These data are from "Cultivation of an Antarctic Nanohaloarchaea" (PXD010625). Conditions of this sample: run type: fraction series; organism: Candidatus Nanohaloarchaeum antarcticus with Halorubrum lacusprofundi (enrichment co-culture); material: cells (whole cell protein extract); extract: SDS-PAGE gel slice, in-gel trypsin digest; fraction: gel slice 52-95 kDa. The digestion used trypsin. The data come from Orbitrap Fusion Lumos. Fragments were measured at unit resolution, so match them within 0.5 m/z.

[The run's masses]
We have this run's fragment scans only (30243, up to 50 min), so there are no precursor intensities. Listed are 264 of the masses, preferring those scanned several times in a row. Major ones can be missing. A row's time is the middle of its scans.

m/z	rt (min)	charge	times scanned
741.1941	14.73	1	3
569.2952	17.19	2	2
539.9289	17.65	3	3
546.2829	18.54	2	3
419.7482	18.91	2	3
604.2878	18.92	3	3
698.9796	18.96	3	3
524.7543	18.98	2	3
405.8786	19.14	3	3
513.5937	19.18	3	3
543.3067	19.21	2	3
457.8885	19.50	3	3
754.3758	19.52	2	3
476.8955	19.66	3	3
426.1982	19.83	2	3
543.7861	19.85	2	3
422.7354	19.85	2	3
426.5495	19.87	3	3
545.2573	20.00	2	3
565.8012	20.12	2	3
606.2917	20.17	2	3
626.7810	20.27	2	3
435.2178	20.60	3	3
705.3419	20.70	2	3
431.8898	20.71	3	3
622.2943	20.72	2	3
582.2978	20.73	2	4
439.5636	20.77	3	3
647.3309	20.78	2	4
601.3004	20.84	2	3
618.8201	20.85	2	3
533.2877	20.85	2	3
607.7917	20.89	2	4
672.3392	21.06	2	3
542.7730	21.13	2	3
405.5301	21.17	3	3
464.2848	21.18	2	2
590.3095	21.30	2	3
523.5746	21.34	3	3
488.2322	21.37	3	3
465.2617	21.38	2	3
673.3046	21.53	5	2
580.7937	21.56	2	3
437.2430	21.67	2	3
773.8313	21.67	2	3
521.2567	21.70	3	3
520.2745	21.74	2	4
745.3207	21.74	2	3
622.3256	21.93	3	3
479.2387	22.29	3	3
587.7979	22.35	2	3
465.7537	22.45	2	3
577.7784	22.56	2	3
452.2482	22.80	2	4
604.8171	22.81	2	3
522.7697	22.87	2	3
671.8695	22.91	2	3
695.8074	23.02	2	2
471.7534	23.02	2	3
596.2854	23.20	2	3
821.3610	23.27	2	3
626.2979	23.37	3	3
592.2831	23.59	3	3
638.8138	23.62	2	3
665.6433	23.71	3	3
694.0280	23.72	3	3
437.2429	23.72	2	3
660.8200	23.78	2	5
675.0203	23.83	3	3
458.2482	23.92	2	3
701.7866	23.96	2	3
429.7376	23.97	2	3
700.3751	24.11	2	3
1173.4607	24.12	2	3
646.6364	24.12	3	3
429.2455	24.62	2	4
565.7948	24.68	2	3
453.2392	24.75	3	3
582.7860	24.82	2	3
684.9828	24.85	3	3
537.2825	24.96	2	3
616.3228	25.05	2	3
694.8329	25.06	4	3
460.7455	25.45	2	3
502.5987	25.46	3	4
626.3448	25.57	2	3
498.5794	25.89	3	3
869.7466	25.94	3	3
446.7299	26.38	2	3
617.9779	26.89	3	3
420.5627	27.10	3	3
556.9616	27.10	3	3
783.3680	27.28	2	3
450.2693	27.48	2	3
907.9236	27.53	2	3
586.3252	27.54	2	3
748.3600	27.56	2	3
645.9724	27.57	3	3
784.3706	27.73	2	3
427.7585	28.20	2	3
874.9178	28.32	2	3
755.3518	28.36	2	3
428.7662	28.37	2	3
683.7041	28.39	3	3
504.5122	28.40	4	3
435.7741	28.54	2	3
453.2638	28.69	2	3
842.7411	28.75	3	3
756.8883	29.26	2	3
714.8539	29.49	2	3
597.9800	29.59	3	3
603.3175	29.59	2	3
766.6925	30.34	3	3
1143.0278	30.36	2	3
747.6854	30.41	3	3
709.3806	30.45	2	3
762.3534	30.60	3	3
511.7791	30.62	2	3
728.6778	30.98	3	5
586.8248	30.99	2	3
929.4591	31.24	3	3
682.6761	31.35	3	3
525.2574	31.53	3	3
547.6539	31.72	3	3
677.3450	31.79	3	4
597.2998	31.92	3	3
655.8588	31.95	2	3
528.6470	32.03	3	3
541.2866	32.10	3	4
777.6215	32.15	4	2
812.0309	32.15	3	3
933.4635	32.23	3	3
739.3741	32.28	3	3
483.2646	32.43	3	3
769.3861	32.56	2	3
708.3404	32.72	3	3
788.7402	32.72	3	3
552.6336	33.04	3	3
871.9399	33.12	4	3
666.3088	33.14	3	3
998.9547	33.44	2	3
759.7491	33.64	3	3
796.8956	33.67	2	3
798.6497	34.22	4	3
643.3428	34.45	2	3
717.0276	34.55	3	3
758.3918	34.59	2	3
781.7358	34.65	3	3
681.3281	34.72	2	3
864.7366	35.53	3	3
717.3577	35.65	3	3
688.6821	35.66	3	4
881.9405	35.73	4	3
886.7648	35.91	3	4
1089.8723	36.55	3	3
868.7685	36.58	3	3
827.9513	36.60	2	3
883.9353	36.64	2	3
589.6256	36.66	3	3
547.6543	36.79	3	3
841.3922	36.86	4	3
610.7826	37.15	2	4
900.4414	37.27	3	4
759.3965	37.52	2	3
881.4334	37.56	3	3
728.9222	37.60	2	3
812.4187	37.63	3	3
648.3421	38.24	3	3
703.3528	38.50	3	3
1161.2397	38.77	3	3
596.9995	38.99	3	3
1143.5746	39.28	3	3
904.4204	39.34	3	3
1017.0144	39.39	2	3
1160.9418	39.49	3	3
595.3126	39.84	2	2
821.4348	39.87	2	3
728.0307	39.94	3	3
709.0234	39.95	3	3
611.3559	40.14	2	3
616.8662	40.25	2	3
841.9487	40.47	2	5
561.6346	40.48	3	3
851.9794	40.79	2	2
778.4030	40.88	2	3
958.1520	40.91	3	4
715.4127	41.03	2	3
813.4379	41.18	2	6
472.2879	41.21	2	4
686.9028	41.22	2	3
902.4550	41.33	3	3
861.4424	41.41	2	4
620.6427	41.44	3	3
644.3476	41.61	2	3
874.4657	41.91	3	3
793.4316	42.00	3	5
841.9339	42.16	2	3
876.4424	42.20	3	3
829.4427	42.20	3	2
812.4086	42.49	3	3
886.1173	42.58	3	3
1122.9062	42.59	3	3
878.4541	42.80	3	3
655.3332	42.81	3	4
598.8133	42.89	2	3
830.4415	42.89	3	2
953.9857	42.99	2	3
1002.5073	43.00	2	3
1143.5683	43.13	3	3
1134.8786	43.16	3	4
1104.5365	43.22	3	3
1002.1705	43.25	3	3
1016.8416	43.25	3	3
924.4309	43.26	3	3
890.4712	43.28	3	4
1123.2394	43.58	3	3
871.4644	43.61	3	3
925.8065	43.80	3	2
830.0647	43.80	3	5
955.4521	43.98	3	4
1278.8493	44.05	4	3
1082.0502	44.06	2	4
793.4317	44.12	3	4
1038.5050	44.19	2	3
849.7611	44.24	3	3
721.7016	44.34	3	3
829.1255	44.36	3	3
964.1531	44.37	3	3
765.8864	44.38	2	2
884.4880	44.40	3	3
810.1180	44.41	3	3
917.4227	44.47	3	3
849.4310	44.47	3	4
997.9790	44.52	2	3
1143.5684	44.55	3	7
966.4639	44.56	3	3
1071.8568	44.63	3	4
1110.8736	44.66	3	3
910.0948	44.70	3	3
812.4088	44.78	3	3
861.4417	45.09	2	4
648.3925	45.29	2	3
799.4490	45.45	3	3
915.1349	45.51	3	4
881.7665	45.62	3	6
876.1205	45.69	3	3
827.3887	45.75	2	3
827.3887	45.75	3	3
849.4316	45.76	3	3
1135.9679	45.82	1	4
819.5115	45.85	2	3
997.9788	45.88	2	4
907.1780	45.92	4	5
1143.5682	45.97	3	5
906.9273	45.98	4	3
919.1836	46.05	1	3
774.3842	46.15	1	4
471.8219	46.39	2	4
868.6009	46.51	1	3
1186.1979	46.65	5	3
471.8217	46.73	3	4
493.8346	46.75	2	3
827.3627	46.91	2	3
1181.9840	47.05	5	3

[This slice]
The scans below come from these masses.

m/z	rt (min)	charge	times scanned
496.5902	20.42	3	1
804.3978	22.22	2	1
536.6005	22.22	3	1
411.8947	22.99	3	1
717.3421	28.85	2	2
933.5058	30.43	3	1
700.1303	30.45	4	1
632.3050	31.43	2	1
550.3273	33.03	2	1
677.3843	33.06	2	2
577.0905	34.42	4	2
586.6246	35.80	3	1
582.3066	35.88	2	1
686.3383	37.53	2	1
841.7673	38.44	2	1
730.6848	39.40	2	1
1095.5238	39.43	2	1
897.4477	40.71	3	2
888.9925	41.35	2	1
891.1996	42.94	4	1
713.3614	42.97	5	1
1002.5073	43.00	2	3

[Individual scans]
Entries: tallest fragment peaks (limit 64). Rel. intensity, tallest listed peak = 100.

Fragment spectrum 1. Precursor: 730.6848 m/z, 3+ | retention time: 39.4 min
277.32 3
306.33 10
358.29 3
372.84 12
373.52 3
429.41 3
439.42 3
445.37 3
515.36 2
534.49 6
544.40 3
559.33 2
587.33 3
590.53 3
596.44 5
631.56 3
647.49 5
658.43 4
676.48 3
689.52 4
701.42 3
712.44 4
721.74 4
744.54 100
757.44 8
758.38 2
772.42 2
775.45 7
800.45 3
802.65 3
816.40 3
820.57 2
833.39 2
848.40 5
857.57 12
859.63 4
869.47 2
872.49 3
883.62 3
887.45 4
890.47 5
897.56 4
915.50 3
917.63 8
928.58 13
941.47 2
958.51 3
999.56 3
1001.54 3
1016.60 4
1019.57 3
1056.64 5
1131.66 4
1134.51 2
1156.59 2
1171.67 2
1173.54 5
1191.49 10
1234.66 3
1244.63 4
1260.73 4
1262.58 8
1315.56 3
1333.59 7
Ranked matches:
* EFVADNVDEDGAAIPILDMR - 0.99
Annotated peaks:
277.32 3 b2
306.33 10 y2
358.29 3 b3-H2O
372.84 12 y6++
373.52 3 ?
429.41 3 ?
439.42 3 ?
445.37 3 ?
515.36 2 ?
534.49 6 ?
544.40 3 b5-H2O
559.33 2 ?
587.33 3 ?
590.53 3 ?
596.44 5 b11++
631.56 3 ?
647.49 5 y5
658.43 4 ?
676.48 3 b6
689.52 4 ?
701.42 3 ?
712.44 4 ?
721.74 4 ?
744.54 100 y6
757.44 8 b7-H2O
758.38 2 ?
772.42 2 b15++
775.45 7 b7
800.45 3 ?
802.65 3 ?
816.40 3 ?
820.57 2 ?
833.39 2 ?
848.40 5 ?
857.57 12 y7
859.63 4 ?
869.47 2 ?
872.49 3 ?
883.62 3 ?
887.45 4 ?
890.47 5 b8
897.56 4 ?
915.50 3 ?
917.63 8 ?
928.58 13 y8
941.47 2 ?
958.51 3 ?
999.56 3 ?
1001.54 3 b9-H2O
1016.60 4 ?
1019.57 3 b9
1056.64 5 y10
1131.66 4 ?
1134.51 2 b10
1156.59 2 ?
1171.67 2 y11
1173.54 5 b11-H2O
1191.49 10 b11
1234.66 3 ?
1244.63 4 ?
1260.73 4 ?
1262.58 8 b12
1315.56 3 ?
1333.59 7 b13

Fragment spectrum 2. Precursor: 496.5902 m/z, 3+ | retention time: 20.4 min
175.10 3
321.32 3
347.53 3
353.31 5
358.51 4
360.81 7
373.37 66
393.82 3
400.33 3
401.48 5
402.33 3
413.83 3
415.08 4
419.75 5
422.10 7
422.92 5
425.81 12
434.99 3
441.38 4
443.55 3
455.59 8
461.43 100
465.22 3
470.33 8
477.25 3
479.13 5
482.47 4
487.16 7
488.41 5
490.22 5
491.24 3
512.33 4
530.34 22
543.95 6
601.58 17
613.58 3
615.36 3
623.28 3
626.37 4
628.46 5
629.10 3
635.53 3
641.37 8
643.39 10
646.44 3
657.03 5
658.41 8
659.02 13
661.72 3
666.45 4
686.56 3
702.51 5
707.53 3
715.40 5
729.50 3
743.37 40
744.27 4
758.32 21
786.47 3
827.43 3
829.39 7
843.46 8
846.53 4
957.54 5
Ranked matches: none found

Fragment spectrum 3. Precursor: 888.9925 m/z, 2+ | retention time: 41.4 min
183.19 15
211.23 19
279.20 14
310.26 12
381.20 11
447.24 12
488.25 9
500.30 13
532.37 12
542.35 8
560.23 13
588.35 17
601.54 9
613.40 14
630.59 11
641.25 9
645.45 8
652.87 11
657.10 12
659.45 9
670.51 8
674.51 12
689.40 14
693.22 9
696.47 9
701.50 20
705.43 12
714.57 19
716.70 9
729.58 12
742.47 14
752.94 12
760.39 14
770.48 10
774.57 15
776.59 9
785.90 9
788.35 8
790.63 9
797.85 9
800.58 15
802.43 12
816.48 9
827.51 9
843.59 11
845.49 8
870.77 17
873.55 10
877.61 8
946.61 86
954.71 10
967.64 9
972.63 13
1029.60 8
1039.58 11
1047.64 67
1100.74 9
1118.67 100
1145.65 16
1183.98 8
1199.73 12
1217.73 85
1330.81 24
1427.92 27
Ranked matches:
* YDAPIIASPFTLELVK - 0.90
Annotated peaks:
183.19 15 ?
211.23 19 ?
279.20 14 b2
310.26 12 ?
381.20 11 ?
447.24 12 b4
488.25 9 y4
500.30 13 ?
532.37 12 a5
542.35 8 b5-H2O
560.23 13 b5
588.35 17 ?
601.54 9 y5
613.40 14 ?
630.59 11 ?
641.25 9 ?
645.45 8 a6
652.87 11 ?
657.10 12 ?
659.45 9 ?
670.51 8 ?
674.51 12 ?
689.40 14 ?
693.22 9 ?
696.47 9 ?
701.50 20 ?
705.43 12 ?
714.57 19 y13++
716.70 9 ?
729.58 12 ?
742.47 14 ?
752.94 12 ?
760.39 14 ?
770.48 10 ?
774.57 15 ?
776.59 9 ?
785.90 9 ?
788.35 8 ?
790.63 9 ?
797.85 9 ?
800.58 15 ?
802.43 12 ?
816.48 9 ?
827.51 9 ?
843.59 11 ?
845.49 8 ?
870.77 17 ?
873.55 10 ?
877.61 8 ?
946.61 86 y8
954.71 10 ?
967.64 9 ?
972.63 13 ?
1029.60 8 ?
1039.58 11 ?
1047.64 67 ?
1100.74 9 ?
1118.67 100 ?
1145.65 16 ?
1183.98 8 ?
1199.73 12 y11-H2O
1217.73 85 y11
1330.81 24 y12
1427.92 27 y13

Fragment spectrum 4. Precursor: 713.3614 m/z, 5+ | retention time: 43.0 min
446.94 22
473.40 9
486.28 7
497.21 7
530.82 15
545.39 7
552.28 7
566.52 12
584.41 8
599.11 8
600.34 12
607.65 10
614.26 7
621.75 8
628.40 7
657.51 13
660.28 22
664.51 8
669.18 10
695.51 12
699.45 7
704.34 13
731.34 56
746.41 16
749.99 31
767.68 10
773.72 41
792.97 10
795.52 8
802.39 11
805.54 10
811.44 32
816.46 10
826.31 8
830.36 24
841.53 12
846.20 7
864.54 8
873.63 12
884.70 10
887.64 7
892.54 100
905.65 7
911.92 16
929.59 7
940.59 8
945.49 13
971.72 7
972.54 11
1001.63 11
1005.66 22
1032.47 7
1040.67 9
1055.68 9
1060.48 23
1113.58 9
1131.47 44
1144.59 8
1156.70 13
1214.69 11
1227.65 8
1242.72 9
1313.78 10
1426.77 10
Ranked matches:
* ADRDSDAVDDALASLREAAQGSENVIPHIIDAVK as its M+1 isotope - 0.90
Annotated peaks:
446.94 22 y8++
473.40 9 b9++
486.28 7 ?
497.21 7 ?
530.82 15 b10++
545.39 7 y5
552.28 7 ?
566.52 12 b11++
584.41 8 ?
599.11 8 ?
600.34 12 ?
607.65 10 ?
614.26 7 ?
621.75 8 ?
628.40 7 ?
657.51 13 ?
660.28 22 b6
664.51 8 ?
669.18 10 ?
695.51 12 ?
699.45 7 ?
704.34 13 ?
731.34 56 b7
746.41 16 y14++
749.99 31 y21+++
767.68 10 ?
773.72 41 y22+++
792.97 10 ?
795.52 8 y7
802.39 11 a8
805.54 10 ?
811.44 32 y23+++
816.46 10 ?
826.31 8 ?
830.36 24 b8
841.53 12 ?
846.20 7 y16++
864.54 8 ?
873.63 12 ?
884.70 10 ?
887.64 7 ?
892.54 100 y8
905.65 7 ?
911.92 16 ?
929.59 7 ?
940.59 8 ?
945.49 13 b9
971.72 7 ?
972.54 11 ?
1001.63 11 ?
1005.66 22 y9
1032.47 7 a10
1040.67 9 ?
1055.68 9 b21-H2O++
1060.48 23 b10
1113.58 9 ?
1131.47 44 b11
1144.59 8 ?
1156.70 13 ?
1214.69 11 ?
1227.65 8 ?
1242.72 9 y24-H2O++
1313.78 10 ?
1426.77 10 ?

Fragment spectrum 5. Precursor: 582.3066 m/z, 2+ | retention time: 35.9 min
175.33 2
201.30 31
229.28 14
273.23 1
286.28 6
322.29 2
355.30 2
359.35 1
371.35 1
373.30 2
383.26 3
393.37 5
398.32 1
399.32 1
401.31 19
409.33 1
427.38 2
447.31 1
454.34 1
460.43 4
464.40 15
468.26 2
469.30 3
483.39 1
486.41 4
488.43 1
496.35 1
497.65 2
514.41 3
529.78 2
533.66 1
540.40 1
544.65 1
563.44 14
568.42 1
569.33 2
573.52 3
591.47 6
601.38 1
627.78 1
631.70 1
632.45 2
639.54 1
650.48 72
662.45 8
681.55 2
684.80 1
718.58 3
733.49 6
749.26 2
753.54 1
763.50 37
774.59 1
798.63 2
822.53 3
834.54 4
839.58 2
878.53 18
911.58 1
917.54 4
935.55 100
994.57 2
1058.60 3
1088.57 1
Ranked matches:
* DLGDISVAAFR - 0.99
Annotated peaks:
175.33 2 ?
201.30 31 a2
229.28 14 b2
273.23 1 ?
286.28 6 b3
322.29 2 y2
355.30 2 ?
359.35 1 ?
371.35 1 ?
373.30 2 ?
383.26 3 b4-H2O
393.37 5 y3
398.32 1 ?
399.32 1 ?
401.31 19 b4
409.33 1 ?
427.38 2 ?
447.31 1 ?
454.34 1 ?
460.43 4 ?
464.40 15 y4
468.26 2 ?
469.30 3 ?
483.39 1 ?
486.41 4 a5
488.43 1 ?
496.35 1 ?
497.65 2 ?
514.41 3 b5
529.78 2 ?
533.66 1 ?
540.40 1 ?
544.65 1 ?
563.44 14 y5
568.42 1 ?
569.33 2 ?
573.52 3 ?
591.47 6 ?
601.38 1 ?
627.78 1 ?
631.70 1 ?
632.45 2 y6-H2O
639.54 1 ?
650.48 72 y6
662.45 8 ?
681.55 2 ?
684.80 1 ?
718.58 3 ?
733.49 6 ?
749.26 2 ?
753.54 1 ?
763.50 37 y7
774.59 1 ?
798.63 2 ?
822.53 3 ?
834.54 4 ?
839.58 2 ?
878.53 18 y8
911.58 1 ?
917.54 4 y9-H2O
935.55 100 y9
994.57 2 ?
1058.60 3 ?
1088.57 1 ?

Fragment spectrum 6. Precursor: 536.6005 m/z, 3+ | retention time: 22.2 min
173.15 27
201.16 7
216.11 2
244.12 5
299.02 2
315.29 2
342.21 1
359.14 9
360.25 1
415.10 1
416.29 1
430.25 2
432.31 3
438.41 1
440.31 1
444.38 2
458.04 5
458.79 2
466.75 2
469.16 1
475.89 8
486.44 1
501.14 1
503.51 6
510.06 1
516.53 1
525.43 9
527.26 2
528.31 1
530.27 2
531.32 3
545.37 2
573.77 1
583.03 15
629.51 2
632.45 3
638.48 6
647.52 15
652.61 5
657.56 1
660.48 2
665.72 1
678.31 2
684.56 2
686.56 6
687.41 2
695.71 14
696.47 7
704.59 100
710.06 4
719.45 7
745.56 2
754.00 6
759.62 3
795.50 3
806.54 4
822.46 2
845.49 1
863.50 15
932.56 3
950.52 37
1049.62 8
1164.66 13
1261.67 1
Ranked matches:
* TVNEDVSGSSESIRK - 0.99
Annotated peaks:
173.15 27 a2
201.16 7 b2
216.11 2 ?
244.12 5 ?
299.02 2 ?
315.29 2 ?
342.21 1 ?
359.14 9 ?
360.25 1 ?
415.10 1 ?
416.29 1 ?
430.25 2 ?
432.31 3 y8++
438.41 1 ?
440.31 1 ?
444.38 2 ?
458.04 5 ?
458.79 2 ?
466.75 2 ?
469.16 1 ?
475.89 8 y9++
486.44 1 ?
501.14 1 ?
503.51 6 y4
510.06 1 ?
516.53 1 ?
525.43 9 y10++
527.26 2 ?
528.31 1 ?
530.27 2 ?
531.32 3 ?
545.37 2 ?
573.77 1 ?
583.03 15 y11++
629.51 2 ?
632.45 3 y5
638.48 6 y12-H2O++
647.52 15 y12++
652.61 5 ?
657.56 1 ?
660.48 2 ?
665.72 1 ?
678.31 2 ?
684.56 2 ?
686.56 6 ?
687.41 2 ?
695.71 14 y13-H2O++ or y13-NH3++
696.47 7 ?
704.59 100 y13++
710.06 4 ?
719.45 7 y6
745.56 2 ?
754.00 6 y14++
759.62 3 ?
795.50 3 ?
806.54 4 y7
822.46 2 ?
845.49 1 ?
863.50 15 y8
932.56 3 y9-H2O
950.52 37 y9
1049.62 8 y10
1164.66 13 y11
1261.67 1 ?

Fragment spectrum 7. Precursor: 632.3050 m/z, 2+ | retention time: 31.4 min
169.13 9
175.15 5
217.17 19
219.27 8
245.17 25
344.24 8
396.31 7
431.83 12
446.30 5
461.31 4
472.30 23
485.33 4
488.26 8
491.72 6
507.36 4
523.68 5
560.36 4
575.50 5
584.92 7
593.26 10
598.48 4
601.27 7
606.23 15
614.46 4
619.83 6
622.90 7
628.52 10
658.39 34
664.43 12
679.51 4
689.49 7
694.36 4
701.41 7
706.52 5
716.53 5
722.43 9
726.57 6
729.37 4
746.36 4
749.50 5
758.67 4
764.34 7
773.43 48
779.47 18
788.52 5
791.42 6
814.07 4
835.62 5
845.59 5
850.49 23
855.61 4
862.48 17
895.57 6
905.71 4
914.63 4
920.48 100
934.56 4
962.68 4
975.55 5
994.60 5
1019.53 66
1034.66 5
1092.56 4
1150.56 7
Ranked matches:
* LMVFDGEPAER - 0.99
Annotated peaks:
169.13 9 ?
175.15 5 y1
217.17 19 a2
219.27 8 ?
245.17 25 b2
344.24 8 b3
396.31 7 ?
431.83 12 ?
446.30 5 ?
461.31 4 ?
472.30 23 y4
485.33 4 ?
488.26 8 ?
491.72 6 ?
507.36 4 ?
523.68 5 ?
560.36 4 ?
575.50 5 ?
584.92 7 ?
593.26 10 ?
598.48 4 ?
601.27 7 y5
606.23 15 b5
614.46 4 ?
619.83 6 ?
622.90 7 ?
628.52 10 ?
658.39 34 y6
664.43 12 ?
679.51 4 ?
689.49 7 ?
694.36 4 ?
701.41 7 ?
706.52 5 ?
716.53 5 ?
722.43 9 ?
726.57 6 ?
729.37 4 ?
746.36 4 ?
749.50 5 ?
758.67 4 ?
764.34 7 ?
773.43 48 y7
779.47 18 ?
788.52 5 ?
791.42 6 ?
814.07 4 ?
835.62 5 ?
845.59 5 ?
850.49 23 ?
855.61 4 ?
862.48 17 ?
895.57 6 ?
905.71 4 ?
914.63 4 ?
920.48 100 y8
934.56 4 ?
962.68 4 ?
975.55 5 ?
994.60 5 ?
1019.53 66 y9
1034.66 5 ?
1092.56 4 ?
1150.56 7 y10

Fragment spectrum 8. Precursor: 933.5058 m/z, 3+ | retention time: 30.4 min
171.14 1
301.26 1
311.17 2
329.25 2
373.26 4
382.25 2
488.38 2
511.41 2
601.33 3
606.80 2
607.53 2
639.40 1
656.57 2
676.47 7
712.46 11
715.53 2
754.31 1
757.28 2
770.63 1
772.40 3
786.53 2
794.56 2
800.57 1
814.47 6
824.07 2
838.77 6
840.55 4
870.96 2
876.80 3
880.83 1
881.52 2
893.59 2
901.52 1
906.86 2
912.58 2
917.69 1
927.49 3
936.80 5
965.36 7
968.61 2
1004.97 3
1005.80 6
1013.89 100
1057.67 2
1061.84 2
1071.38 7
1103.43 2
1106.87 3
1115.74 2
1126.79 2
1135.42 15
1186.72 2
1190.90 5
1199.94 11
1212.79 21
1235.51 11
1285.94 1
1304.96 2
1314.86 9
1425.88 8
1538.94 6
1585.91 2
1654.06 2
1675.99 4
Ranked matches:
* AVGTAEGADPGPVHLNVPFKKPLEPTR as its M+1 isotope - 0.99
Annotated peaks:
171.14 1 b2
301.26 1 ?
311.17 2 ?
329.25 2 b4
373.26 4 y3
382.25 2 ?
488.38 2 ?
511.41 2 ?
601.33 3 ?
606.80 2 ?
607.53 2 ?
639.40 1 ?
656.57 2 ?
676.47 7 ?
712.46 11 y6
715.53 2 ?
754.31 1 ?
757.28 2 ?
770.63 1 ?
772.40 3 b9
786.53 2 ?
794.56 2 ?
800.57 1 ?
814.47 6 ?
824.07 2 y23+++
838.77 6 y14++
840.55 4 y7
870.96 2 ?
876.80 3 y25+++
880.83 1 ?
881.52 2 ?
893.59 2 ?
901.52 1 ?
906.86 2 ?
912.58 2 ?
917.69 1 ?
927.49 3 ?
936.80 5 y16++
965.36 7 y17++
968.61 2 ?
1004.97 3 ?
1005.80 6 ?
1013.89 100 y18++
1057.67 2 ?
1061.84 2 ?
1071.38 7 y19++
1103.43 2 ?
1106.87 3 y20++
1115.74 2 ?
1126.79 2 ?
1135.42 15 y21++
1186.72 2 ?
1190.90 5 y22-H2O++
1199.94 11 y22++
1212.79 21 y10
1235.51 11 y23++
1285.94 1 ?
1304.96 2 ?
1314.86 9 ?
1425.88 8 y12
1538.94 6 y13
1585.91 2 ?
1654.06 2 ?
1675.99 4 y14

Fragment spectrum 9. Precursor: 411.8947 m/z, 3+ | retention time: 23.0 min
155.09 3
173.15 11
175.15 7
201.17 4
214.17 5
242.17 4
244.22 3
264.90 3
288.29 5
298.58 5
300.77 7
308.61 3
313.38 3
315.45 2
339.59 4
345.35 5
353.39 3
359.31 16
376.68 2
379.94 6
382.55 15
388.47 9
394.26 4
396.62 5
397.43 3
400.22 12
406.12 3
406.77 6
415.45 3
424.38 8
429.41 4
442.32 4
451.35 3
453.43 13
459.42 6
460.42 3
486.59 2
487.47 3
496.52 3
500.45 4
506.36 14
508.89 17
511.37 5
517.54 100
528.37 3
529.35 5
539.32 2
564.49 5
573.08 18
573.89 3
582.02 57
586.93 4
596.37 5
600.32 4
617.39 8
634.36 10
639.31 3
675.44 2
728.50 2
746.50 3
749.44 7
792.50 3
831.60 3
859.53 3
Ranked matches:
* AEKRDQFAIR - 0.99
Annotated peaks:
155.09 3 ?
173.15 11 a2
175.15 7 y1
201.17 4 b2
214.17 5 ?
242.17 4 ?
244.22 3 ?
264.90 3 ?
288.29 5 y2
298.58 5 ?
300.77 7 b5++
308.61 3 ?
313.38 3 ?
315.45 2 ?
339.59 4 ?
345.35 5 ?
353.39 3 ?
359.31 16 y3
376.68 2 ?
379.94 6 ?
382.55 15 y9-H2O+++ or y9-NH3+++
388.47 9 y9+++
394.26 4 ?
396.62 5 ?
397.43 3 ?
400.22 12 ?
406.12 3 ?
406.77 6 ?
415.45 3 ?
424.38 8 ?
429.41 4 ?
442.32 4 ?
451.35 3 ?
453.43 13 y7++
459.42 6 ?
460.42 3 ?
486.59 2 ?
487.47 3 ?
496.52 3 ?
500.45 4 ?
506.36 14 y4
508.89 17 ?
511.37 5 ?
517.54 100 y8++
528.37 3 ?
529.35 5 ?
539.32 2 ?
564.49 5 ?
573.08 18 y9-H2O++
573.89 3 ?
582.02 57 y9++
586.93 4 ?
596.37 5 ?
600.32 4 b5
617.39 8 y5-NH3
634.36 10 y5
639.31 3 ?
675.44 2 ?
728.50 2 b6
746.50 3 ?
749.44 7 y6
792.50 3 ?
831.60 3 ?
859.53 3 ?

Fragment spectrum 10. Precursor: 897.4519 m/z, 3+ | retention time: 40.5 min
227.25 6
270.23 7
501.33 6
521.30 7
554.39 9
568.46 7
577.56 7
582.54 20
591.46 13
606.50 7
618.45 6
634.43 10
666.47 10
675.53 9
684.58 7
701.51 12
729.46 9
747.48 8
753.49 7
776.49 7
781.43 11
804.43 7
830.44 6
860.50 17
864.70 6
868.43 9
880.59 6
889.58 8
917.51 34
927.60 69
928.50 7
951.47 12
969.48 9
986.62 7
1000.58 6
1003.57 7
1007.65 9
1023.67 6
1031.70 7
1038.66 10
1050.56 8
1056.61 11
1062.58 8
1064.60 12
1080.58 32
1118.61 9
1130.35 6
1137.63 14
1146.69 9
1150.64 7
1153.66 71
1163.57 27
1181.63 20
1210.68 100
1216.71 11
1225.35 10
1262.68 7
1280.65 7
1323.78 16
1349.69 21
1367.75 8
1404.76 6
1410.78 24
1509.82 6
Ranked matches:
* VLSKADDMGYTVSIGPEPEFFLFK - 0.99
Annotated peaks:
227.25 6 ?
270.23 7 ?
501.33 6 ?
521.30 7 ?
554.39 9 y4
568.46 7 ?
577.56 7 y9++
582.54 20 b11-H2O++
591.46 13 b11++
606.50 7 ?
618.45 6 ?
634.43 10 ?
666.47 10 ?
675.53 9 b13-H2O++
684.58 7 ?
701.51 12 y5
729.46 9 b7
747.48 8 ?
753.49 7 ?
776.49 7 ?
781.43 11 ?
804.43 7 ?
830.44 6 y6
860.50 17 b8
864.70 6 ?
868.43 9 ?
880.59 6 ?
889.58 8 a9
917.51 34 b9
927.60 69 y7
928.50 7 y7 isotope
951.47 12 ?
969.48 9 ?
986.62 7 b19-H2O++
1000.58 6 ?
1003.57 7 ?
1007.65 9 ?
1023.67 6 ?
1031.70 7 ?
1038.66 10 y8-H2O
1050.56 8 ?
1056.61 11 y8
1062.58 8 b10-H2O
1064.60 12 ?
1080.58 32 b10
1118.61 9 ?
1130.35 6 ?
1137.63 14 ?
1146.69 9 ?
1150.64 7 ?
1153.66 71 y9
1163.57 27 b11-H2O
1181.63 20 b11
1210.68 100 y10
1216.71 11 ?
1225.35 10 ?
1262.68 7 b12-H2O
1280.65 7 b12
1323.78 16 y11
1349.69 21 b13-H2O
1367.75 8 b13
1404.76 6 ?
1410.78 24 y12
1509.82 6 y13

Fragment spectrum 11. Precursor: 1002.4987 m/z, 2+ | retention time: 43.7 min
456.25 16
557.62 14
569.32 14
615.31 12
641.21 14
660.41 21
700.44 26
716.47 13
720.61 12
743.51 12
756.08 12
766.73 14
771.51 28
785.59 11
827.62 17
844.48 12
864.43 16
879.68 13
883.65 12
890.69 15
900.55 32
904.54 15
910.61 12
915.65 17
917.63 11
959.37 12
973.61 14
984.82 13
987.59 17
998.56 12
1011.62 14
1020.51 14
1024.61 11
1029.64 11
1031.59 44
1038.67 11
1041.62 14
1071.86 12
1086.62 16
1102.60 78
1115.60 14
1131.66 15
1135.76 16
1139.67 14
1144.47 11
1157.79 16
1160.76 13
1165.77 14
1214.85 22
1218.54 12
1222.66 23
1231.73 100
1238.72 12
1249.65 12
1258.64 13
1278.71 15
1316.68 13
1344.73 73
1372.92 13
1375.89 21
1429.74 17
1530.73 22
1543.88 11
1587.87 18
Ranked matches:
* TAEDVSGEELSGLEKNVAR - 0.25
Annotated peaks:
456.25 16 ?
557.62 14 ?
569.32 14 y5-H2O
615.31 12 ?
641.21 14 ?
660.41 21 b7
700.44 26 ?
716.47 13 y6
720.61 12 ?
743.51 12 ?
756.08 12 ?
766.73 14 ?
771.51 28 ?
785.59 11 ?
827.62 17 ?
844.48 12 ?
864.43 16 ?
879.68 13 ?
883.65 12 ?
890.69 15 ?
900.55 32 ?
904.54 15 ?
910.61 12 ?
915.65 17 b18++
917.63 11 ?
959.37 12 ?
973.61 14 y9
984.82 13 ?
987.59 17 ?
998.56 12 ?
1011.62 14 ?
1020.51 14 ?
1024.61 11 ?
1029.64 11 ?
1031.59 44 b10
1038.67 11 ?
1041.62 14 ?
1071.86 12 ?
1086.62 16 y10
1102.60 78 ?
1115.60 14 ?
1131.66 15 ?
1135.76 16 ?
1139.67 14 ?
1144.47 11 ?
1157.79 16 ?
1160.76 13 ?
1165.77 14 ?
1214.85 22 ?
1218.54 12 ?
1222.66 23 ?
1231.73 100 ?
1238.72 12 ?
1249.65 12 ?
1258.64 13 ?
1278.71 15 ?
1316.68 13 ?
1344.73 73 y12
1372.92 13 ?
1375.89 21 ?
1429.74 17 ?
1530.73 22 ?
1543.88 11 ?
1587.87 18 y15

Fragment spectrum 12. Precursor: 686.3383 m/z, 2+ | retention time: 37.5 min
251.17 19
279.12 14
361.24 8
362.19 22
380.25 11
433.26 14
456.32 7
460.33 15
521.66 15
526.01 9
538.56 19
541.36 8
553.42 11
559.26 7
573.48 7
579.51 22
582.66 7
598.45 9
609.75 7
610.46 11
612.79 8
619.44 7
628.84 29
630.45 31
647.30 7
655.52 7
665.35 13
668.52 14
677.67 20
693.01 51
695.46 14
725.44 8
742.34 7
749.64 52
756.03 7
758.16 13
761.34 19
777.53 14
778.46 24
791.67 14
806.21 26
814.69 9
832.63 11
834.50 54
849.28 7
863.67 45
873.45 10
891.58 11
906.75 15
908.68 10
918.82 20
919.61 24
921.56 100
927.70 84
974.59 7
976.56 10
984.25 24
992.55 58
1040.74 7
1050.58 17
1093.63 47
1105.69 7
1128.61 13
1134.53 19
Ranked matches:
* DYTASGFGIVWR - 0.99
Annotated peaks:
251.17 19 a2
279.12 14 b2
361.24 8 y2
362.19 22 b3-H2O
380.25 11 b3
433.26 14 b4-H2O
456.32 7 ?
460.33 15 y3
521.66 15 ?
526.01 9 ?
538.56 19 ?
541.36 8 ?
553.42 11 ?
559.26 7 ?
573.48 7 y4
579.51 22 ?
582.66 7 ?
598.45 9 ?
609.75 7 ?
610.46 11 ?
612.79 8 ?
619.44 7 ?
628.84 29 y11++
630.45 31 y5
647.30 7 ?
655.52 7 ?
665.35 13 ?
668.52 14 ?
677.67 20 p-H2O++
693.01 51 ?
695.46 14 ?
725.44 8 ?
742.34 7 b7
749.64 52 ?
756.03 7 ?
758.16 13 ?
761.34 19 ?
777.53 14 y6
778.46 24 ?
791.67 14 ?
806.21 26 ?
814.69 9 ?
832.63 11 ?
834.50 54 y7
849.28 7 ?
863.67 45 ?
873.45 10 ?
891.58 11 ?
906.75 15 ?
908.68 10 ?
918.82 20 ?
919.61 24 ?
921.56 100 y8
927.70 84 ?
974.59 7 y9-H2O
976.56 10 ?
984.25 24 ?
992.55 58 y9
1040.74 7 ?
1050.58 17 ?
1093.63 47 y10
1105.69 7 ?
1128.61 13 ?
1134.53 19 ?

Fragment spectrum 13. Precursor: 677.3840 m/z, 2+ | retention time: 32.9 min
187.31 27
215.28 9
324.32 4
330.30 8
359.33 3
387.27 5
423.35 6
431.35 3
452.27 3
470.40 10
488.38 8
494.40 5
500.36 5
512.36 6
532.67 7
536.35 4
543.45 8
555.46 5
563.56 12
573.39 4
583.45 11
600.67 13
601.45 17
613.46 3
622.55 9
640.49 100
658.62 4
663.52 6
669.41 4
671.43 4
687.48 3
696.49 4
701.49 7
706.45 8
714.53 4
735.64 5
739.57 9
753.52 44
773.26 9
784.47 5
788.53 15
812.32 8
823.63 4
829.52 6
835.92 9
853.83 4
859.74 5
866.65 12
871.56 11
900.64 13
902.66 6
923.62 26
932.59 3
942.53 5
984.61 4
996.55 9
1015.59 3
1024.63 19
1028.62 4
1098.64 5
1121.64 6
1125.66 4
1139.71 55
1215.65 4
Ranked matches:
* TIDTGILPPEVAK - 0.95
Annotated peaks:
187.31 27 a2
215.28 9 b2
324.32 4 ?
330.30 8 b3
359.33 3 ?
387.27 5 ?
423.35 6 ?
431.35 3 b4
452.27 3 ?
470.40 10 b5-H2O
488.38 8 b5
494.40 5 ?
500.36 5 ?
512.36 6 ?
532.67 7 ?
536.35 4 ?
543.45 8 y5
555.46 5 ?
563.56 12 ?
573.39 4 a6
583.45 11 b6-H2O
600.67 13 ?
601.45 17 b6
613.46 3 ?
622.55 9 y6-H2O
640.49 100 y6
658.62 4 ?
663.52 6 ?
669.41 4 ?
671.43 4 ?
687.48 3 ?
696.49 4 b7-H2O
701.49 7 ?
706.45 8 ?
714.53 4 b7
735.64 5 y7-H2O
739.57 9 ?
753.52 44 y7
773.26 9 ?
784.47 5 ?
788.53 15 ?
812.32 8 ?
823.63 4 ?
829.52 6 ?
835.92 9 ?
853.83 4 ?
859.74 5 ?
866.65 12 y8
871.56 11 ?
900.64 13 ?
902.66 6 ?
923.62 26 y9
932.59 3 ?
942.53 5 ?
984.61 4 ?
996.55 9 ?
1015.59 3 ?
1024.63 19 y10
1028.62 4 ?
1098.64 5 ?
1121.64 6 y11-H2O
1125.66 4 ?
1139.71 55 y11
1215.65 4 ?

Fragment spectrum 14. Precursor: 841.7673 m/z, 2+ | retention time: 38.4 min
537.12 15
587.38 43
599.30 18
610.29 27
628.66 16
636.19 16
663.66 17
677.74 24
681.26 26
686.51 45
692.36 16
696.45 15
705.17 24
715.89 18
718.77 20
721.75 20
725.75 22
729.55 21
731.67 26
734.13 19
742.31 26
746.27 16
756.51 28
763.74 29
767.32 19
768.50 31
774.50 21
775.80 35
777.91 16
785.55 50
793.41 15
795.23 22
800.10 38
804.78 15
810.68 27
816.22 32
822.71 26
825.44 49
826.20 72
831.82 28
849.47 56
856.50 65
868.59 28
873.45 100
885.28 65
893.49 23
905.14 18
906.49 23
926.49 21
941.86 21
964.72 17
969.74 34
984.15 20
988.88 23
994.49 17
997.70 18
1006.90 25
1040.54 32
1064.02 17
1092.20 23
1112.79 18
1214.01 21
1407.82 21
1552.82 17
Ranked matches: no reliable match

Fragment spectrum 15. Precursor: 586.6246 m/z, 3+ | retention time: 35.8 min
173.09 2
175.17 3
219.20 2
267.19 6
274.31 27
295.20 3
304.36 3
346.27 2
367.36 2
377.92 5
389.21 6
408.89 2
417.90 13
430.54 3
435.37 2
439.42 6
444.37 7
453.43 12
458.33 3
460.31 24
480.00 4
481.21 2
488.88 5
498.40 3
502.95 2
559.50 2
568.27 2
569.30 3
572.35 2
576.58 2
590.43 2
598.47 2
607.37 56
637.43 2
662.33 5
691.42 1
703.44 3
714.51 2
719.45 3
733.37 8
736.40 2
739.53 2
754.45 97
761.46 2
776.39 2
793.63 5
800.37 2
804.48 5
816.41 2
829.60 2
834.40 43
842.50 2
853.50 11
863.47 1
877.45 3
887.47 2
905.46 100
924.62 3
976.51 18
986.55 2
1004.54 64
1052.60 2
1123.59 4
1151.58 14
Ranked matches:
* TAERGGFDAVFFADVR - 0.99
Annotated peaks:
173.09 2 b2
175.17 3 y1
219.20 2 ?
267.19 6 ?
274.31 27 y2
295.20 3 ?
304.36 3 y5++
346.27 2 ?
367.36 2 ?
377.92 5 y6++
389.21 6 y3
408.89 2 ?
417.90 13 b8++
430.54 3 ?
435.37 2 ?
439.42 6 ?
444.37 7 b9-H2O++
453.43 12 b9++
458.33 3 b4
460.31 24 y4
480.00 4 ?
481.21 2 ?
488.88 5 ?
498.40 3 ?
502.95 2 b10++
559.50 2 ?
568.27 2 ?
569.30 3 ?
572.35 2 b6
576.58 2 ?
590.43 2 ?
598.47 2 ?
607.37 56 y5
637.43 2 ?
662.33 5 ?
691.42 1 ?
703.44 3 ?
714.51 2 ?
719.45 3 b7
733.37 8 ?
736.40 2 y6-H2O
739.53 2 ?
754.45 97 y6
761.46 2 ?
776.39 2 ?
793.63 5 y14++
800.37 2 ?
804.48 5 ?
816.41 2 b8-H2O
829.60 2 ?
834.40 43 b8
842.50 2 ?
853.50 11 y7
863.47 1 ?
877.45 3 ?
887.47 2 b9-H2O
905.46 100 b9
924.62 3 y8
976.51 18 a10
986.55 2 ?
1004.54 64 b10
1052.60 2 ?
1123.59 4 ?
1151.58 14 b11

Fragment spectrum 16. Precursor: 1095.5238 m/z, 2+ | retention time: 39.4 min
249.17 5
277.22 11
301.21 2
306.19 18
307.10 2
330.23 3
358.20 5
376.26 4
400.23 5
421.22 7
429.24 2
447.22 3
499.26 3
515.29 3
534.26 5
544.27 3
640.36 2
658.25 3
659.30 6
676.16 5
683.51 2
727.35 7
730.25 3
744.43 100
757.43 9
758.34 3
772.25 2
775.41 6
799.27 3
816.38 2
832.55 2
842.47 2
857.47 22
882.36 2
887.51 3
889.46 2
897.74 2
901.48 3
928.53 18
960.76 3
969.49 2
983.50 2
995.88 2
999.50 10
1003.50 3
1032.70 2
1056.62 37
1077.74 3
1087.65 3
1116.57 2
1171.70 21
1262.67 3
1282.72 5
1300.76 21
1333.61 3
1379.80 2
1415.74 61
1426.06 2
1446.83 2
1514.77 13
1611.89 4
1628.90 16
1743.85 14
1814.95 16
Same neutral mass as scan 1, in a different charge state and at about the same time. Recurring here: that scan's b12, b13, y2, y6, y7, y8, y10 and y11.
Ranked matches:
* EFVADNVDEDGAAIPILDMR - 0.99
Annotated peaks:
249.17 5 a2
277.22 11 b2
301.21 2 ?
306.19 18 y2
307.10 2 ?
330.23 3 ?
358.20 5 b3-H2O
376.26 4 b3
400.23 5 ?
421.22 7 y3
429.24 2 b4-H2O
447.22 3 b4
499.26 3 ?
515.29 3 ?
534.26 5 ?
544.27 3 b5-H2O
640.36 2 ?
658.25 3 b6-H2O
659.30 6 b6-NH3
676.16 5 ?
683.51 2 ?
727.35 7 y6-NH3
730.25 3 ?
744.43 100 y6
757.43 9 b7-H2O
758.34 3 ?
772.25 2 ?
775.41 6 b7
799.27 3 ?
816.38 2 ?
832.55 2 ?
842.47 2 ?
857.47 22 y7
882.36 2 ?
887.51 3 ?
889.46 2 ?
897.74 2 ?
901.48 3 ?
928.53 18 y8
960.76 3 ?
969.49 2 ?
983.50 2 ?
995.88 2 ?
999.50 10 y9
1003.50 3 ?
1032.70 2 ?
1056.62 37 y10
1077.74 3 ?
1087.65 3 ?
1116.57 2 b10-H2O
1171.70 21 y11
1262.67 3 b12
1282.72 5 y12-H2O
1300.76 21 y12
1333.61 3 b13
1379.80 2 ?
1415.74 61 y13
1426.06 2 ?
1446.83 2 ?
1514.77 13 y14
1611.89 4 y15-NH3
1628.90 16 y15
1743.85 14 y16
1814.95 16 y17

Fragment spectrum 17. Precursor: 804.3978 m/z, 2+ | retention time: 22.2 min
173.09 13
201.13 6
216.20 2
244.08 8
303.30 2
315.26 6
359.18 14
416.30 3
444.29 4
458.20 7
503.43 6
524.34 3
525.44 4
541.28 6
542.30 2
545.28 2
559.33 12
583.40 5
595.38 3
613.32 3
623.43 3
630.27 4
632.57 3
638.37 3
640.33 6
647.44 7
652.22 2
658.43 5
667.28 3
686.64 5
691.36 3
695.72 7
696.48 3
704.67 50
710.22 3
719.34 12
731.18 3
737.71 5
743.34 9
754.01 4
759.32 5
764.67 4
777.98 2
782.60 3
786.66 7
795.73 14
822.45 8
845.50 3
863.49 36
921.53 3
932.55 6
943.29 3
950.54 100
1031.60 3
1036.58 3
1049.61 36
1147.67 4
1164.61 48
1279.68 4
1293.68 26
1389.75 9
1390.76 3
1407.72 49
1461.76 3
Same neutral mass as scan 6, at another charge and at about the same time. Shared peaks include that scan's y8, y9, y10, y10++, y11, y12++, y13++ and y14++.
Ranked matches:
* TVNEDVSGSSESIRK - 0.99
Annotated peaks:
173.09 13 a2
201.13 6 b2
216.20 2 ?
244.08 8 ?
303.30 2 y2
315.26 6 b3
359.18 14 ?
416.30 3 ?
444.29 4 b4
458.20 7 ?
503.43 6 y4
524.34 3 ?
525.44 4 y10++
541.28 6 b5-H2O
542.30 2 ?
545.28 2 ?
559.33 12 b5
583.40 5 ?
595.38 3 ?
613.32 3 ?
623.43 3 ?
630.27 4 a6
632.57 3 ?
638.37 3 ?
640.33 6 b6-H2O
647.44 7 y12++
652.22 2 ?
658.43 5 b6
667.28 3 ?
686.64 5 ?
691.36 3 ?
695.72 7 ?
696.48 3 ?
704.67 50 y13++
710.22 3 ?
719.34 12 y6
731.18 3 ?
737.71 5 ?
743.34 9 ?
754.01 4 y14++
759.32 5 ?
764.67 4 ?
777.98 2 ?
782.60 3 ?
786.66 7 ?
795.73 14 p-H2O++
822.45 8 ?
845.50 3 y8-H2O
863.49 36 y8
921.53 3 ?
932.55 6 y9-H2O
943.29 3 ?
950.54 100 y9
1031.60 3 y10-H2O
1036.58 3 ?
1049.61 36 y10
1147.67 4 y11-NH3
1164.61 48 y11
1279.68 4 ?
1293.68 26 y12
1389.75 9 y13-H2O
1390.76 3 ?
1407.72 49 y13
1461.76 3 b14

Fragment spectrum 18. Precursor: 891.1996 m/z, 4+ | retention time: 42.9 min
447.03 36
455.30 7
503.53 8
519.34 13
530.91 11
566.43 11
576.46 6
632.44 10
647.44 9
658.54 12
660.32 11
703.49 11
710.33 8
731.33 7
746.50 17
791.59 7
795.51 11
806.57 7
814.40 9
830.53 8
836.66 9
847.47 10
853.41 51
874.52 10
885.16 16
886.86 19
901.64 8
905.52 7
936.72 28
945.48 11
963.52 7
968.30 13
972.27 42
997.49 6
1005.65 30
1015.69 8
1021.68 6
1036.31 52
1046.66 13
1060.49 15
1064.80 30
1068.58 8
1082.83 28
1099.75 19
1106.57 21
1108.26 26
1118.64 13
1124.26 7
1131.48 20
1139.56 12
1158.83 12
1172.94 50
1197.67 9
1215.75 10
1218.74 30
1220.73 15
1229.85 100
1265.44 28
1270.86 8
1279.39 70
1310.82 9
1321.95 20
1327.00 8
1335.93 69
Ranked matches:
* ADRDSDAVDDALASLREAAQGSENVIPHIIDAVK - 0.99
Annotated peaks:
447.03 36 y8++
455.30 7 ?
503.53 8 y9++
519.34 13 ?
530.91 11 b10++
566.43 11 b11++
576.46 6 ?
632.44 10 ?
647.44 9 ?
658.54 12 y6 or b13++
660.32 11 b6
703.49 11 ?
710.33 8 b21+++
731.33 7 b7
746.50 17 y14++
791.59 7 ?
795.51 11 y7
806.57 7 ?
814.40 9 ?
830.53 8 b8
836.66 9 b16++
847.47 10 ?
853.41 51 b25+++
874.52 10 y8-H2O
885.16 16 ?
886.86 19 p-H2O++++
901.64 8 ?
905.52 7 ?
936.72 28 b18++
945.48 11 b9
963.52 7 ?
968.30 13 ?
972.27 42 b19++
997.49 6 ?
1005.65 30 y9
1015.69 8 ?
1021.68 6 ?
1036.31 52 b20++
1046.66 13 ?
1060.49 15 b10
1064.80 30 b21++
1068.58 8 ?
1082.83 28 b31+++
1099.75 19 ?
1106.57 21 b32+++
1108.26 26 b22++
1118.64 13 ?
1124.26 7 y21++
1131.48 20 b11
1139.56 12 b33+++
1158.83 12 ?
1172.94 50 b23++
1197.67 9 ?
1215.75 10 ?
1218.74 30 y11
1220.73 15 b24-H2O++
1229.85 100 b24++
1265.44 28 ?
1270.86 8 ?
1279.39 70 b25++
1310.82 9 ?
1321.95 20 ?
1327.00 8 ?
1335.93 69 b26++

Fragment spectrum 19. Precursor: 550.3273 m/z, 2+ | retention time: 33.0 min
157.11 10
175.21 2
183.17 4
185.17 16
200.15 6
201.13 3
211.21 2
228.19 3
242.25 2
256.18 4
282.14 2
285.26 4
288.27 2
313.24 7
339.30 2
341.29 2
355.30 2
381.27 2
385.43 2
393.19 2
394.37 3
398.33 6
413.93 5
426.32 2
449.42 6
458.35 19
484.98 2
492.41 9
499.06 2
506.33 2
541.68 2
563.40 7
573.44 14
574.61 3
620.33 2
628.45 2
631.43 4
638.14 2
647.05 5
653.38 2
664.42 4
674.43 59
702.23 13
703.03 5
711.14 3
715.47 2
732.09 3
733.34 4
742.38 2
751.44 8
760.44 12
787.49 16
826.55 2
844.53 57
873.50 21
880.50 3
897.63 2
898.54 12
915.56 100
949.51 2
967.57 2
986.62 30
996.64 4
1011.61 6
Ranked matches:
* LAAGLTDGLIR - 0.99
Annotated peaks:
157.11 10 y1-H2O or a2
175.21 2 y1
183.17 4 ?
185.17 16 b2
200.15 6 ?
201.13 3 ?
211.21 2 ?
228.19 3 a3
242.25 2 ?
256.18 4 b3
282.14 2 ?
285.26 4 a4
288.27 2 y2
313.24 7 b4
339.30 2 ?
341.29 2 ?
355.30 2 ?
381.27 2 ?
385.43 2 ?
393.19 2 ?
394.37 3 y7++
398.33 6 a5
413.93 5 ?
426.32 2 b5
449.42 6 ?
458.35 19 y4
484.98 2 ?
492.41 9 ?
499.06 2 ?
506.33 2 ?
541.68 2 ?
563.40 7 ?
573.44 14 y5
574.61 3 y5 isotope
620.33 2 ?
628.45 2 ?
631.43 4 ?
638.14 2 ?
647.05 5 ?
653.38 2 ?
664.42 4 ?
674.43 59 y6
702.23 13 ?
703.03 5 ?
711.14 3 ?
715.47 2 ?
732.09 3 ?
733.34 4 ?
742.38 2 ?
751.44 8 ?
760.44 12 ?
787.49 16 y7
826.55 2 y8-H2O
844.53 57 y8
873.50 21 ?
880.50 3 ?
897.63 2 ?
898.54 12 y9-NH3
915.56 100 y9
949.51 2 ?
967.57 2 ?
986.62 30 y10
996.64 4 ?
1011.61 6 ?

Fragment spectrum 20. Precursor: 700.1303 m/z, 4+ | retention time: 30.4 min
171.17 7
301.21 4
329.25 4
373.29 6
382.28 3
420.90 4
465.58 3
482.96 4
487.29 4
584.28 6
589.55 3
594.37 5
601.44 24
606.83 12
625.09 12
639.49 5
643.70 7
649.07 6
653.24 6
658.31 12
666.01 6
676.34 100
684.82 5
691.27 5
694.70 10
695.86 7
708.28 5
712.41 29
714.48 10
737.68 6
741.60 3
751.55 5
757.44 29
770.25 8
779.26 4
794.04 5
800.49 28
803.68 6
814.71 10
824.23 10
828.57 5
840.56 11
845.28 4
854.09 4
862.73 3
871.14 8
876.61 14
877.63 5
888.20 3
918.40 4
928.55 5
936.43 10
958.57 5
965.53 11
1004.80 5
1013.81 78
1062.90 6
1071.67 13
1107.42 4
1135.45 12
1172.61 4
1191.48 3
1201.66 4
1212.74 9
Ranked matches:
* AVGTAEGADPGPVHLNVPFKKPLEPTR - 0.99
Annotated peaks:
171.17 7 b2
301.21 4 ?
329.25 4 b4
373.29 6 y3
382.28 3 b5-H2O
420.90 4 ?
465.58 3 ?
482.96 4 ?
487.29 4 ?
584.28 6 ?
589.55 3 ?
594.37 5 ?
601.44 24 ?
606.83 12 y10++
625.09 12 y16+++
639.49 5 ?
643.70 7 ?
649.07 6 ?
653.24 6 ?
658.31 12 ?
666.01 6 ?
676.34 100 y18+++
684.82 5 ?
691.27 5 ?
694.70 10 ?
695.86 7 ?
708.28 5 ?
712.41 29 y6
714.48 10 y19+++
737.68 6 ?
741.60 3 ?
751.55 5 ?
757.44 29 y21+++
770.25 8 y13++
779.26 4 ?
794.04 5 ?
800.49 28 y22+++
803.68 6 ?
814.71 10 ?
824.23 10 y23+++
828.57 5 ?
840.56 11 y7
845.28 4 ?
854.09 4 ?
862.73 3 ?
871.14 8 ?
876.61 14 y25+++
877.63 5 ?
888.20 3 y15++
918.40 4 ?
928.55 5 ?
936.43 10 y16++
958.57 5 ?
965.53 11 y17++
1004.80 5 ?
1013.81 78 y18++
1062.90 6 ?
1071.67 13 ?
1107.42 4 ?
1135.45 12 y21++
1172.61 4 ?
1191.48 3 ?
1201.66 4 ?
1212.74 9 y10

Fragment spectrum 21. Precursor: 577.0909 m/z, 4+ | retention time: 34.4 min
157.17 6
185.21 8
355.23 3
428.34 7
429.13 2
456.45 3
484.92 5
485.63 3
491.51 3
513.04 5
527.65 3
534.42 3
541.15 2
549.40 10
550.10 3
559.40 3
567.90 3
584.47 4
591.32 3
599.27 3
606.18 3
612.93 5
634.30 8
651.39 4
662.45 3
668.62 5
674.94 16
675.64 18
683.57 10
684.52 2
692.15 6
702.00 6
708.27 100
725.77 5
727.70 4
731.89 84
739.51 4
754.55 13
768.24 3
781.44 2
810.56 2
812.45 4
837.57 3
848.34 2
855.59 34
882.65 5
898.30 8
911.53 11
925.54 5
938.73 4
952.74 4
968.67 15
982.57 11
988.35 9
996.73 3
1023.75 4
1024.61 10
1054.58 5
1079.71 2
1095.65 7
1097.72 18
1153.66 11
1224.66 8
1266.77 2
Ranked matches:
* IAVARPPFADGIEITAVRPIAK - 0.99
Annotated peaks:
157.17 6 a2
185.21 8 b2
355.23 3 b4
428.34 7 y4
429.13 2 ?
456.45 3 ?
484.92 5 y9++
485.63 3 ?
491.51 3 ?
513.04 5 ?
527.65 3 ?
534.42 3 ?
541.15 2 ?
549.40 10 y10++
550.10 3 ?
559.40 3 ?
567.90 3 ?
584.47 4 y5
591.32 3 ?
599.27 3 ?
606.18 3 ?
612.93 5 ?
634.30 8 ?
651.39 4 ?
662.45 3 ?
668.62 5 ?
674.94 16 y19+++
675.64 18 ?
683.57 10 y6
684.52 2 y6 isotope
692.15 6 y13++
702.00 6 ?
708.27 100 ?
725.77 5 ?
727.70 4 y14++
731.89 84 y21+++
739.51 4 ?
754.55 13 y7
768.24 3 ?
781.44 2 ?
810.56 2 ?
812.45 4 ?
837.57 3 y8-H2O
848.34 2 ?
855.59 34 y8
882.65 5 ?
898.30 8 y17++
911.53 11 ?
925.54 5 ?
938.73 4 ?
952.74 4 ?
968.67 15 y9
982.57 11 ?
988.35 9 b19++
996.73 3 ?
1023.75 4 ?
1024.61 10 ?
1054.58 5 ?
1079.71 2 y10-H2O
1095.65 7 b11
1097.72 18 y10
1153.66 11 ?
1224.66 8 ?
1266.77 2 ?

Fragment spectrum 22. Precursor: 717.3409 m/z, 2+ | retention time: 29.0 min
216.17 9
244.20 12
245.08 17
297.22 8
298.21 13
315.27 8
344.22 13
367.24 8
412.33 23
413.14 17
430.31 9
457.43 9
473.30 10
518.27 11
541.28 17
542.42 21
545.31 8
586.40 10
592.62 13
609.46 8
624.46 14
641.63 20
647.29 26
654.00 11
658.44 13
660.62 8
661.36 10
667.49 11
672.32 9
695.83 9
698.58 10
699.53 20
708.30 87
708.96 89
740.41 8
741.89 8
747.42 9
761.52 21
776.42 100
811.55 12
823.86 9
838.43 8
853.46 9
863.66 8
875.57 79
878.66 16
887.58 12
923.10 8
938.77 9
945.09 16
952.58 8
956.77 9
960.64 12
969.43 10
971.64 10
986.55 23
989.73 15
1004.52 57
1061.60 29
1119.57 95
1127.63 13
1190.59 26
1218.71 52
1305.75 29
Ranked matches:
* QSVDEVEETIER - 0.99
Annotated peaks:
216.17 9 b2
244.20 12 ?
245.08 17 ?
297.22 8 b3-H2O
298.21 13 b3-NH3
315.27 8 b3
344.22 13 ?
367.24 8 ?
412.33 23 b4-H2O
413.14 17 ?
430.31 9 b4
457.43 9 ?
473.30 10 ?
518.27 11 y4
541.28 17 b5-H2O
542.42 21 b5-NH3
545.31 8 ?
586.40 10 ?
592.62 13 ?
609.46 8 ?
624.46 14 ?
641.63 20 ?
647.29 26 y5
654.00 11 ?
658.44 13 b6
660.62 8 ?
661.36 10 ?
667.49 11 ?
672.32 9 ?
695.83 9 ?
698.58 10 ?
699.53 20 ?
708.30 87 p-H2O++
708.96 89 ?
740.41 8 ?
741.89 8 ?
747.42 9 ?
761.52 21 ?
776.42 100 y6
811.55 12 ?
823.86 9 ?
838.43 8 ?
853.46 9 ?
863.66 8 ?
875.57 79 y7
878.66 16 ?
887.58 12 ?
923.10 8 ?
938.77 9 ?
945.09 16 ?
952.58 8 ?
956.77 9 ?
960.64 12 ?
969.43 10 ?
971.64 10 ?
986.55 23 y8-H2O
989.73 15 ?
1004.52 57 y8
1061.60 29 ?
1119.57 95 y9
1127.63 13 ?
1190.59 26 ?
1218.71 52 y10
1305.75 29 y11

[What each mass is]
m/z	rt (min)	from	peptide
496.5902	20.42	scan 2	unlabelled
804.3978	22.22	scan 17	TVNEDVSGSSESIRK
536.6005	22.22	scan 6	TVNEDVSGSSESIRK
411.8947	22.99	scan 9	AEKRDQFAIR
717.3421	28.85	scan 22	QSVDEVEETIER
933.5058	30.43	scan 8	AVGTAEGADPGPVHLNVPFKKPLEPTR as its M+1 isotope
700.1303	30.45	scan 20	AVGTAEGADPGPVHLNVPFKKPLEPTR
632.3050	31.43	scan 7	LMVFDGEPAER
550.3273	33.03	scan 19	LAAGLTDGLIR
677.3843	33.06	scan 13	TIDTGILPPEVAK
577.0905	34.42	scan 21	IAVARPPFADGIEITAVRPIAK
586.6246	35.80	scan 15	TAERGGFDAVFFADVR
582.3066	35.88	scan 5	DLGDISVAAFR
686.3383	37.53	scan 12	DYTASGFGIVWR
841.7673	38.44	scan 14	unlabelled
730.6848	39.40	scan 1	EFVADNVDEDGAAIPILDMR
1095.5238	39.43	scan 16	EFVADNVDEDGAAIPILDMR
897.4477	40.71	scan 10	VLSKADDMGYTVSIGPEPEFFLFK
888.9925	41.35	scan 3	YDAPIIASPFTLELVK
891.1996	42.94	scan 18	ADRDSDAVDDALASLREAAQGSENVIPHIIDAVK
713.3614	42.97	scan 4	ADRDSDAVDDALASLREAAQGSENVIPHIIDAVK as its M+1 isotope
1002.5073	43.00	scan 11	TAEDVSGEELSGLEKNVAR (only a guess)